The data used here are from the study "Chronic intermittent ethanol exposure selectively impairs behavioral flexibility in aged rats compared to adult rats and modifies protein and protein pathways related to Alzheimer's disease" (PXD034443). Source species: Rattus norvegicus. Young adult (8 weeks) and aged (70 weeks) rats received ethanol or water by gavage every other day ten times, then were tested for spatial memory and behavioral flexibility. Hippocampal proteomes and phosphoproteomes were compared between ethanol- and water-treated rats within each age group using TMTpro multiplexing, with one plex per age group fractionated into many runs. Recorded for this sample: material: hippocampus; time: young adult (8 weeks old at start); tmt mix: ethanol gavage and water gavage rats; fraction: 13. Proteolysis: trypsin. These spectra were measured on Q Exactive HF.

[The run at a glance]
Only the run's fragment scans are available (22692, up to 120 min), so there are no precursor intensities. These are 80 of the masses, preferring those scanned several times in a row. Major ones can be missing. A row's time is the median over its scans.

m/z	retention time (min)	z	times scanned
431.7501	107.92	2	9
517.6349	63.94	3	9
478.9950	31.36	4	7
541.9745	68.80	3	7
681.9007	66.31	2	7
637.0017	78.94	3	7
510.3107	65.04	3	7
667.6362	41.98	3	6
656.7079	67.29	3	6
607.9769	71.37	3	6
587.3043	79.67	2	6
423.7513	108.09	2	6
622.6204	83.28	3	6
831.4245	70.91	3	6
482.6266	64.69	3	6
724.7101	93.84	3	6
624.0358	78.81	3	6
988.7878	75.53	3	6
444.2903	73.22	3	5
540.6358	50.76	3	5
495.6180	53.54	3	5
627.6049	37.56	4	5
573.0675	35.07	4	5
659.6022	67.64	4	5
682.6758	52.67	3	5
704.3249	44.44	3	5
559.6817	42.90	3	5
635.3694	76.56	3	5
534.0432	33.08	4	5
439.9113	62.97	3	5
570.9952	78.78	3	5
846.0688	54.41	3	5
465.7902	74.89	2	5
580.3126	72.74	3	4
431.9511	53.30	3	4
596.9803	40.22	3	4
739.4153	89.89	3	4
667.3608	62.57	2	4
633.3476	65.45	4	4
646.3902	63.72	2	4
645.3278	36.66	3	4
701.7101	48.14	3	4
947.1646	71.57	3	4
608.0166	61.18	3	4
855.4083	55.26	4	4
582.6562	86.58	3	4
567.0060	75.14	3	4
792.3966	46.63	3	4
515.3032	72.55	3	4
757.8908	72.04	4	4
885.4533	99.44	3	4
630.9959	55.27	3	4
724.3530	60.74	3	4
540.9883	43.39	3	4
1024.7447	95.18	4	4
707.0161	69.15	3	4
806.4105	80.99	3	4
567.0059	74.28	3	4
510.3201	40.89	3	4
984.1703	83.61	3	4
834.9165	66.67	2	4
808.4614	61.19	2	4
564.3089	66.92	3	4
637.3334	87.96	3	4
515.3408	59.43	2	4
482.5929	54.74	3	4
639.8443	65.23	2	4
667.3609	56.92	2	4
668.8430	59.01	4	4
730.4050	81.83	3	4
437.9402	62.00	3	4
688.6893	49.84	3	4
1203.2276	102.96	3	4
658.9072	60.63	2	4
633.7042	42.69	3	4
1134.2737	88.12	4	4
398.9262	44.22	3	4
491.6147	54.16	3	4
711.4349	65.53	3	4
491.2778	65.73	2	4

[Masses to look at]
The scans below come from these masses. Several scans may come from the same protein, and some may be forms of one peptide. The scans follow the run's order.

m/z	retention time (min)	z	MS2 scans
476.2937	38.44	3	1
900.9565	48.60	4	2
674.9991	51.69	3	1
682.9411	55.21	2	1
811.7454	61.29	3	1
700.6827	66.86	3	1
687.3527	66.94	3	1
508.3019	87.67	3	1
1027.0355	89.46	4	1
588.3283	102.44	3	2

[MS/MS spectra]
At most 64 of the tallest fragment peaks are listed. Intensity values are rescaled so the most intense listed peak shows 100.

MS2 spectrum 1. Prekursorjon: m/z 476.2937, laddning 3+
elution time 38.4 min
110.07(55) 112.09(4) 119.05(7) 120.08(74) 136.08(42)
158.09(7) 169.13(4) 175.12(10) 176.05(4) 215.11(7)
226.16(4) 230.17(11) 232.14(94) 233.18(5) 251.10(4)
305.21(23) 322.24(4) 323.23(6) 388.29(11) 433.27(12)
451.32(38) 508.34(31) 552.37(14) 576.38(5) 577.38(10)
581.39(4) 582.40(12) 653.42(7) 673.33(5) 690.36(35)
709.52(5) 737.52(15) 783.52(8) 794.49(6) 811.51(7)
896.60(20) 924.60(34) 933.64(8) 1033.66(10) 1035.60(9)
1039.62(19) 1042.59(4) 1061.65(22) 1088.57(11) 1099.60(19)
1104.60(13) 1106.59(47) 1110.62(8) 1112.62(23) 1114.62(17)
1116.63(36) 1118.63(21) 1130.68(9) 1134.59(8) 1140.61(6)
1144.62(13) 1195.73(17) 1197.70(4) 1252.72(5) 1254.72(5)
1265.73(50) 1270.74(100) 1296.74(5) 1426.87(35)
Shortlist:
  (+304.21)-K(+304.21)PVFDGR - 90%
Source protein: Protein argonaute-2 (Ago2, Q9QZ81)
Peaks accounted for: [(112.09, "imm R-NH3"), (120.08, "imm F"), (158.09, "y1-NH3"), (175.12, "y1"), (215.11, "y2-NH3"), (232.14, "y2"), (305.21, "tag ion"), (673.33, "y6-NH3"), (690.36, "y6"), (709.52, "a1"), (737.52, "b1"), (933.64, "b3"), (1195.73, "b5"), (1426.87, "prec")]

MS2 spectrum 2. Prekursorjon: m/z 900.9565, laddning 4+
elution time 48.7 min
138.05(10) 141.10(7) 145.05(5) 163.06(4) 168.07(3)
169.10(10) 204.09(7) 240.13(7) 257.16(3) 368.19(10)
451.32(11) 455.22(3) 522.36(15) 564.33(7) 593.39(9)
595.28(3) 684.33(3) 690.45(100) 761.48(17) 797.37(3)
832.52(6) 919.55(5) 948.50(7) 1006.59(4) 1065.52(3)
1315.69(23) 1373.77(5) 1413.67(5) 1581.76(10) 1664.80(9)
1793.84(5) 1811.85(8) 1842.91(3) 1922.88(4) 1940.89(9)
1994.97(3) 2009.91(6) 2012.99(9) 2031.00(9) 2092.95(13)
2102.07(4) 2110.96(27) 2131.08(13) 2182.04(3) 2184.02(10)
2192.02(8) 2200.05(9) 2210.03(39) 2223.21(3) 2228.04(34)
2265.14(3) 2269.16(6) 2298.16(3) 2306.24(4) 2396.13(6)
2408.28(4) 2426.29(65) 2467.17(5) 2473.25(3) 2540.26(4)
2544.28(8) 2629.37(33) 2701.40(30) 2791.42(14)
Shortlist:
  (+304.21)-SATPATDGRAT(+79.97)PATEESTVPAAQSSAAPAAK(+304.21) - 90%
Source protein: CaM kinase-like vesicle-associated protein (Camkv, Q63092)
Peaks accounted for: [(141.10, "internal PA-CO"), (169.10, "internal PA"), (240.13, "internal PAA"), (368.19, "internal PAAQ"), (451.32, "y1"), (455.22, "internal PAAQS"), (522.36, "y2"), (564.33, "b3"), (593.39, "y3"), (690.45, "y4"), (761.48, "y5"), (832.52, "y6"), (919.55, "y7"), (948.50, "b7"), (1006.59, "y8"), (1315.69, "b11-H3PO4"), (1373.77, "y12"), (1413.67, "b11"), (1581.76, "b13"), (1664.80, "b14-H2O"), (1793.84, "b15-H2O"), (1811.85, "b15"), (1842.91, "b16-H3PO4"), (1922.88, "b16-H2O"), (1940.89, "b16"), (2009.91, "b17-H2O"), (2031.00, "b18-H3PO4"), (2110.96, "b18-H2O"), (2200.05, "a19"), (2210.03, "b19-H2O"), (2228.04, "b19"), (2298.16, "b21-H3PO4"), (2396.13, "b21"), (2467.17, "b22")]

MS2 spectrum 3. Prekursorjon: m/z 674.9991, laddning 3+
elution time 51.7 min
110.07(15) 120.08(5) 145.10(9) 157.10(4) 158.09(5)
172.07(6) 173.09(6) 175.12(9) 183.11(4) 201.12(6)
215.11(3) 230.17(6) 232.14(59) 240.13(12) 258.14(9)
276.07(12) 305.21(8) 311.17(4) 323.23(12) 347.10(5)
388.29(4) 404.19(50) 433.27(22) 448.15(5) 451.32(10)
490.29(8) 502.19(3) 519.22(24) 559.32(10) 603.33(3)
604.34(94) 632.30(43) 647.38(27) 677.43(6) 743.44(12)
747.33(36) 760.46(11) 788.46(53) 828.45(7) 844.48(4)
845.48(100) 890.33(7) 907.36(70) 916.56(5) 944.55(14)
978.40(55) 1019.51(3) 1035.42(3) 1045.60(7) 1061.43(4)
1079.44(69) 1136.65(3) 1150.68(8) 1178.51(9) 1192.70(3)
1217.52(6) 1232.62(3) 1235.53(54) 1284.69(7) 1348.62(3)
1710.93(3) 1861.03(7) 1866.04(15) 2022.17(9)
Shortlist:
  (+304.21)-QGNAIGVTAC(+57.02)DIDGDGR - 99%
Source protein: Cartilage acidic protein 1 (Crtac1, A0A096MJG4)
Peaks accounted for: [(145.10, "internal TA-CO"), (157.10, "internal GV"), (158.09, "y1-NH3"), (172.07, "internal GN"), (173.09, "internal TA"), (175.12, "y1"), (183.11, "internal VT-H2O"), (201.12, "internal VT"), (215.11, "y2-NH3"), (232.14, "y2"), (240.13, "internal GVT-H2O"), (258.14, "internal GVT"), (276.07, "internal C(+57.02)D"), (305.21, "tag ion"), (347.10, "internal AC(+57.02)D"), (404.19, "y4"), (433.27, "b1"), (448.15, "internal TAC(+57.02)D"), (490.29, "b2"), (502.19, "y5-NH3"), (519.22, "y5"), (604.34, "b3"), (632.30, "y6"), (747.33, "y7"), (760.46, "a5"), (788.46, "b5"), (828.45, "b6-NH3"), (845.48, "b6"), (890.33, "y8-NH3"), (907.36, "y8"), (916.56, "a7"), (944.55, "b7"), (978.40, "y9"), (1045.60, "b8"), (1061.43, "y10-H2O"), (1079.44, "y10"), (1178.51, "y11"), (1217.52, "y12-H2O"), (1235.53, "y12"), (1348.62, "y13")]

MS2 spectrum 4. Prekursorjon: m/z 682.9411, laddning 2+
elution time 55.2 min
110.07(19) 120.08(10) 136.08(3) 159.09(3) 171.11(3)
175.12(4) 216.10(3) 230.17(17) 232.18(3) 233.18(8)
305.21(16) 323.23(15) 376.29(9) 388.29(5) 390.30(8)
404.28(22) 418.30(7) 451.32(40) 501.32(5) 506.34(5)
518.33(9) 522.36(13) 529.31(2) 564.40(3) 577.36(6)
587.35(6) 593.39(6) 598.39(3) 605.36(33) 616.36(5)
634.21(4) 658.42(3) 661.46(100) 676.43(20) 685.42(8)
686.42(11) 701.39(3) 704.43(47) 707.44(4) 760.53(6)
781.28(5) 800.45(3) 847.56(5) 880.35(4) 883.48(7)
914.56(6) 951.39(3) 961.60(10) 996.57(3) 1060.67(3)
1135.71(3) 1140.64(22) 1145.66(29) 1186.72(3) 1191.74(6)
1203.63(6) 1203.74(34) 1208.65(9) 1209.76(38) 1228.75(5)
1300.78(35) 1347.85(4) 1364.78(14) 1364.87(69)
Shortlist:
  (+304.21)-VNSVPLK(+304.21) - 99%
Source protein: TBC domain-containing protein (Tbc1d22b, A6JJV3)
Peaks accounted for: [(305.21, "tag ion"), (376.29, "a1"), (404.28, "b1"), (451.32, "y1"), (518.33, "b2"), (564.40, "y2"), (577.36, "a3"), (587.35, "b3-H2O"), (605.36, "b3"), (661.46, "y3"), (676.43, "a4"), (686.42, "b4-H2O"), (704.43, "b4"), (760.53, "y4"), (847.56, "y5"), (914.56, "b6"), (961.60, "y6"), (1364.87, "prec")]

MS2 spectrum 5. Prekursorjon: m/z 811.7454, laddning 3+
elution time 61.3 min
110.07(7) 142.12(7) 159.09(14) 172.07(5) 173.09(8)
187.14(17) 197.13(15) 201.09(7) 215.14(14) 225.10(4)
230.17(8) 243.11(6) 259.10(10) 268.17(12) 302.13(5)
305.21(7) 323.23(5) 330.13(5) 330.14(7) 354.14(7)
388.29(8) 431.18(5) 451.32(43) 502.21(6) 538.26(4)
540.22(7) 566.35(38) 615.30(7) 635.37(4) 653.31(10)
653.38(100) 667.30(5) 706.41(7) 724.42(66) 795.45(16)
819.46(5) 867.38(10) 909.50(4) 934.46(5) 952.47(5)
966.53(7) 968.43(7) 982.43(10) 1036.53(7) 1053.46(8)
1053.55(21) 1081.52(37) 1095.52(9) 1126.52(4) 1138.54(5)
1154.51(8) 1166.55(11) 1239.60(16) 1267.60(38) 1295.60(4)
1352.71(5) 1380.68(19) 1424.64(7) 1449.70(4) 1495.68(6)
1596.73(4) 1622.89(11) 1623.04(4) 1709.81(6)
Shortlist:
  ITAEEAISHEWISGNAASDK(+304.21) - 99%
Source protein: CaM kinase-like vesicle-associated protein (Camkv, Q63092)
Peaks accounted for: [(110.07, "imm H"), (159.09, "imm W"), (172.07, "internal GN"), (173.09, "internal TA"), (187.14, "a2"), (197.13, "b2-H2O"), (201.09, "internal AE"), (215.14, "b2"), (225.10, "internal SH"), (243.11, "internal GNA"), (259.10, "internal SGN"), (268.17, "b3-H2O"), (302.13, "internal TAE"), (305.21, "tag ion"), (330.13, "internal AEE"), (330.14, "internal SGNA"), (354.14, "internal SHE"), (431.18, "internal TAEE"), (451.32, "y1"), (540.22, "internal SHEW"), (566.35, "y2"), (615.30, "b6"), (635.37, "y3-H2O"), (653.38, "y3"), (706.41, "y4-H2O"), (724.42, "y4"), (795.45, "y5"), (909.50, "y6"), (952.47, "b9"), (1036.53, "y8-NH3"), (1053.55, "y8"), (1081.52, "b10"), (1239.60, "a11"), (1267.60, "b11"), (1352.71, "y10"), (1380.68, "b12"), (1449.70, "b13-H2O"), (1709.81, "b16")]

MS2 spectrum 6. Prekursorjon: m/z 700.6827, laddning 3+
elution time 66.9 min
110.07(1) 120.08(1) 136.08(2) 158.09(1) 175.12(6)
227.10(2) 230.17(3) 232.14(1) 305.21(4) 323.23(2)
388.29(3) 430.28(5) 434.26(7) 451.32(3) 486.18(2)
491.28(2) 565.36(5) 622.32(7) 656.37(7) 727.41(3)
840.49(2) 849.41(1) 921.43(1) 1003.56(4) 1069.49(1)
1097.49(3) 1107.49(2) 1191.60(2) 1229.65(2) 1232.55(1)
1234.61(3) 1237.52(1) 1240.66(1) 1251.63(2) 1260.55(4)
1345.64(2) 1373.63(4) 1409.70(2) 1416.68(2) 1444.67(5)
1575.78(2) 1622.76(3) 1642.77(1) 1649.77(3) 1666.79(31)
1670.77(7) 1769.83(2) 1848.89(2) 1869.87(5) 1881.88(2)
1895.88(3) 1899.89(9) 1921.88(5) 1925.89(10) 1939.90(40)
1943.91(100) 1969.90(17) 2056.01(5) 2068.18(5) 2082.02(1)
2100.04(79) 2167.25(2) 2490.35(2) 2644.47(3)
Shortlist:
  (+304.21)-EPC(+57.02)GTPEYLAPEVVGR with a sodium ion in place of a proton (+21.982 Da); the site is not settled - 90%
Source protein: CaM kinase-like vesicle-associated protein (Camkv, Q63092)
Peaks accounted for: [(136.08, "imm Y"), (158.09, "y1-NH3"), (175.12, "y1"), (232.14, "y2"), (305.21, "tag ion"), (430.28, "y4"), (434.26, "b1"), (656.37, "y6"), (727.41, "y7"), (840.49, "y8"), (849.41, "b5"), (1003.56, "y9"), (1069.49, "a7"), (1097.49, "b7"), (1232.55, "a8"), (1234.61, "y11-NH3"), (1251.63, "y11"), (1260.55, "b8"), (1345.64, "a9"), (1373.63, "b9"), (1409.70, "y13"), (1416.68, "a10"), (1444.67, "b10"), (1642.77, "a12"), (1649.77, "y15-NH3"), (1666.79, "y15"), (1670.77, "b12"), (1769.83, "b13"), (2100.04, "prec")]

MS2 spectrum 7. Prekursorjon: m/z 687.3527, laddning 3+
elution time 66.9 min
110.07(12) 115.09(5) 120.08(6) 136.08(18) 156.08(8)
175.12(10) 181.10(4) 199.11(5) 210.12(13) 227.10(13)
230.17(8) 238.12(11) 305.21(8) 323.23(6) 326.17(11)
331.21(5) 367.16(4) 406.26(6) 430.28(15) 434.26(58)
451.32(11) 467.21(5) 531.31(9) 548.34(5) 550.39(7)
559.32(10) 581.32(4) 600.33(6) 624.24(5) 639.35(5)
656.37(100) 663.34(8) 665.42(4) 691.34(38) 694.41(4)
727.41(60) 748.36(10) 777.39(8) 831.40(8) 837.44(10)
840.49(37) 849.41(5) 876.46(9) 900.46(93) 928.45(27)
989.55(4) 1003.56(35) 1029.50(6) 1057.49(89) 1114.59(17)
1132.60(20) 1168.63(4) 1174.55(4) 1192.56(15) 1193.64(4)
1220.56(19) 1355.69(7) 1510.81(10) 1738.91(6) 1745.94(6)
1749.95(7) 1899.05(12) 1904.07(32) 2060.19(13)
Compared with scan 6, this peptide measures about 39.99 Da lighter. Shared peaks include scan 6's b1, b5, y1, y4, y6, y7, y8 and y9. Shifted by that mass: scan 6's b7 to 1057.49, b8 to 1220.56.
Shortlist:
  (+304.21)-EPC(+57.02)GTPE(-18.01)YLAPEVVGR - 60%
  (+304.21)-EPC(+57.02)GT(-18.01)PEYLAPEVVGR - 15%
The doubt is over which residue is modified.
Source protein: CaM kinase-like vesicle-associated protein (Camkv, Q63092), if the peptide is right
Peaks accounted for (top candidate): [(136.08, "imm Y"), (175.12, "y1"), (181.10, "internal TP-H2O"), (199.11, "internal TP"), (227.10, "internal PE"), (305.21, "tag ion"), (326.17, "internal PEV"), (331.21, "y3"), (367.16, "internal GTPE(-18.01)"), (406.26, "a1"), (430.28, "y4"), (434.26, "b1"), (531.31, "b2"), (559.32, "y5"), (624.24, "internal PC(+57.02)GTPE(-18.01)"), (639.35, "y6-NH3"), (656.37, "y6"), (663.34, "a3"), (691.34, "b3"), (727.41, "y7"), (748.36, "b4"), (831.40, "b5-H2O"), (840.49, "y8"), (849.41, "b5"), (928.45, "b6-H2O"), (1003.56, "y9"), (1029.50, "a7"), (1057.49, "b7"), (1114.59, "y10"), (1192.56, "a8"), (1193.64, "y11-H2O"), (1220.56, "b8")]

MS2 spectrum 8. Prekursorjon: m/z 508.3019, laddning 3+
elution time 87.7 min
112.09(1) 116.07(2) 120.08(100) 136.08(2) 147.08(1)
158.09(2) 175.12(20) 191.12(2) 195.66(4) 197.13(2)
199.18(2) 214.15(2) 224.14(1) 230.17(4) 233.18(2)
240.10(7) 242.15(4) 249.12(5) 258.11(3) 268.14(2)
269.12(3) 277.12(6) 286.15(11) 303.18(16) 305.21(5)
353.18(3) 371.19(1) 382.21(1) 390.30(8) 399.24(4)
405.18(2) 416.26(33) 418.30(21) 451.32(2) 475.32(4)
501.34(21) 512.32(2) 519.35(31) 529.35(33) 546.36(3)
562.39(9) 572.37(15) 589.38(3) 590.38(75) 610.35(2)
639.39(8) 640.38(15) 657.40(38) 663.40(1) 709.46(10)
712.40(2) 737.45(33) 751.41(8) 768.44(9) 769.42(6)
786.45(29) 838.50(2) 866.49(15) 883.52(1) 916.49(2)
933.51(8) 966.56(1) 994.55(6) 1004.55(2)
Shortlist:
  (+304.21)-ITAFEQLIQR - 99%
Source protein: Sorbin and SH3 domain containing 1 (Sorbs1, A0ABK0LDC1)
Peaks accounted for: [(112.09, "imm R-NH3"), (120.08, "imm F"), (158.09, "y1-NH3"), (175.12, "y1"), (214.15, "internal QL-CO"), (240.10, "internal EQ-H2O"), (242.15, "internal QL"), (249.12, "internal FE-CO"), (258.11, "internal EQ"), (277.12, "internal FE"), (286.15, "y2-NH3"), (303.18, "y2"), (305.21, "tag ion"), (353.18, "internal EQL-H2O"), (371.19, "internal EQL"), (390.30, "a1"), (399.24, "y3-NH3"), (405.18, "internal FEQ"), (416.26, "y3"), (418.30, "b1"), (501.34, "b2-H2O"), (512.32, "y4-NH3"), (519.35, "b2"), (529.35, "y4"), (562.39, "a3"), (572.37, "b3-H2O"), (590.38, "b3"), (640.38, "y5-NH3"), (657.40, "y5"), (709.46, "a4"), (737.45, "b4"), (768.44, "y6-H2O"), (769.42, "y6-NH3"), (786.45, "y6"), (838.50, "a5"), (866.49, "b5"), (916.49, "y7-NH3"), (933.51, "y7"), (966.56, "a6"), (994.55, "b6"), (1004.55, "y8")]

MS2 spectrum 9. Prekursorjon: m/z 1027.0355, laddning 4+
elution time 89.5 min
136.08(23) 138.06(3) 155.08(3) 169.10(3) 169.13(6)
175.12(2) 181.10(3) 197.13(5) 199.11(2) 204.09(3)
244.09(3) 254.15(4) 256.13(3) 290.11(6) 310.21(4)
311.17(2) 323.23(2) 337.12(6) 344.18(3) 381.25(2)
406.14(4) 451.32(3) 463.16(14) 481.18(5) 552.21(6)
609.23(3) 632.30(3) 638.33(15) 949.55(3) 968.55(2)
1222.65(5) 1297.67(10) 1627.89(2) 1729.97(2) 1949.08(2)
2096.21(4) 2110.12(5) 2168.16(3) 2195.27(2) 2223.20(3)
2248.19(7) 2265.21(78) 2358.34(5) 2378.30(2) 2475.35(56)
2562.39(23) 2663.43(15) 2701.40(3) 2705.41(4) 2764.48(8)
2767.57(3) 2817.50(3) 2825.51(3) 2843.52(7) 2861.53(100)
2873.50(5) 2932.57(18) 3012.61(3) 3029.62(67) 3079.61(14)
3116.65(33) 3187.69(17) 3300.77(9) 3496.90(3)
Shortlist:
  (+42.01)-MYSGAGPVLASPAPTTSPIPGYAFK(+304.21)PPPRPDFGTTGR - 99%
Source protein: Protein argonaute-2 (Ago2, Q9QZ81)
Peaks accounted for: [(136.08, "imm Y"), (155.08, "internal GP"), (169.10, "internal PA"), (169.13, "internal PV-CO"), (175.12, "y1"), (181.10, "internal PT-H2O"), (197.13, "internal PV"), (199.11, "internal PT"), (254.15, "internal GPV"), (256.13, "internal ASP"), (310.21, "internal PVL"), (337.12, "b2"), (381.25, "internal PVLA"), (406.14, "b3-H2O"), (463.16, "b4-H2O"), (481.18, "b4"), (552.21, "b5"), (609.23, "b6"), (638.33, "y6"), (968.55, "internal PGYAFK(+304.21)"), (1297.67, "y12"), (1729.97, "y13"), (2168.16, "y17"), (2248.19, "y18-NH3"), (2265.21, "y18"), (2378.30, "y19"), (2475.35, "y20"), (2562.39, "y21"), (2663.43, "y22"), (2764.48, "y23"), (2843.52, "y24-H2O"), (2861.53, "y24"), (2932.57, "y25"), (3012.61, "y26-NH3"), (3029.62, "y26"), (3116.65, "y27"), (3187.69, "y28"), (3300.77, "y29"), (3496.90, "y31")]

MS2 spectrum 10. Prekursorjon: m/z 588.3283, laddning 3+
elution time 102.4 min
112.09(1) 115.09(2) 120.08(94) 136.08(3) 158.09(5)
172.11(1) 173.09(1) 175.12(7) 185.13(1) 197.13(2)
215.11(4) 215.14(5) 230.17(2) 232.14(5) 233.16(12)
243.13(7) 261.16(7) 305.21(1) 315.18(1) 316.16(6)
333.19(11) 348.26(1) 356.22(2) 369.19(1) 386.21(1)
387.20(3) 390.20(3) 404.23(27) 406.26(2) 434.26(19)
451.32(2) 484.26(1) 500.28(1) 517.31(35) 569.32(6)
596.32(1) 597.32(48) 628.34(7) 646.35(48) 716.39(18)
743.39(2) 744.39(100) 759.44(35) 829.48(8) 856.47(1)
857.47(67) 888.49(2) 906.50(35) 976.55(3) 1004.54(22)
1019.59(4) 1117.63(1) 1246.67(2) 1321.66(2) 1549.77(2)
Shortlist:
  (+304.21)-EYFIFLELATGR - 99%
Source protein: CaM kinase-like vesicle-associated protein (Camkv, Q63092)
Peaks accounted for: [(112.09, "imm R-NH3"), (120.08, "imm F"), (136.08, "imm Y"), (158.09, "y1-NH3"), (173.09, "internal AT"), (175.12, "y1"), (185.13, "internal LA"), (215.11, "y2-NH3"), (215.14, "internal LE-CO"), (232.14, "y2"), (233.16, "internal FI-CO"), (243.13, "internal LE"), (261.16, "internal FI"), (305.21, "tag ion"), (315.18, "y3-H2O"), (316.16, "y3-NH3"), (333.19, "y3"), (356.22, "internal LEL"), (386.21, "y4-H2O"), (387.20, "y4-NH3"), (390.20, "internal FLE"), (404.23, "y4"), (406.26, "a1"), (434.26, "b1"), (500.28, "y5-NH3"), (517.31, "y5"), (569.32, "a2"), (597.32, "b2"), (628.34, "y6-H2O"), (646.35, "y6"), (716.39, "a3"), (744.39, "b3"), (759.44, "y7"), (829.48, "a4"), (857.47, "b4"), (888.49, "y8-H2O"), (906.50, "y8"), (976.55, "a5"), (1004.54, "b5"), (1019.59, "y9"), (1117.63, "b6"), (1246.67, "b7")]

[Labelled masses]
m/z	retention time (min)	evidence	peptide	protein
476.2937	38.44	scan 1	(+304.21)-K(+304.21)PVFDGR	Ago2
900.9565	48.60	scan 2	(+304.21)-SATPATDGRAT(+79.97)PATEESTVPAAQSSAAPAAK(+304.21)	Camkv
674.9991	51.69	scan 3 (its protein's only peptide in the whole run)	(+304.21)-QGNAIGVTAC(+57.02)DIDGDGR	Crtac1 (rests on one peptide)
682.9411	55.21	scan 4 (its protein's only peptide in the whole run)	(+304.21)-VNSVPLK(+304.21)	Tbc1d22b (rests on one peptide)
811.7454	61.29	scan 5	ITAEEAISHEWISGNAASDK(+304.21)	Camkv
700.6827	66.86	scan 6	(+304.21)-EPC(+57.02)GTPEYLAPEVVGR + a sodium ion in place of a proton (+21.982 Da) (site open)	Camkv
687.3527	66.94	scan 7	(+304.21)-EPC(+57.02)GTPE(-18.01)YLAPEVVGR (uncertain)	Camkv, if the peptide is right
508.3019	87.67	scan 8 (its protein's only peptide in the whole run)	(+304.21)-ITAFEQLIQR	Sorbs1 (rests on one peptide)
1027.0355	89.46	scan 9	(+42.01)-MYSGAGPVLASPAPTTSPIPGYAFK(+304.21)PPPRPDFGTTGR	Ago2
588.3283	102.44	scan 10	(+304.21)-EYFIFLELATGR	Camkv

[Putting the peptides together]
- Scans 1 and 9: 2 peptides of Protein argonaute-2 (Ago2, Q9QZ81). These scans cover residues 1-37 and 92-98 of its 860 residues.
- Scans 2, 5, 6 and 10: 4 peptides of CaM kinase-like vesicle-associated protein (Camkv, Q63092). These scans cover residues 94-105, 179-194, 275-294 and 428-458 of its 504 residues. Scan 7 may belong here too.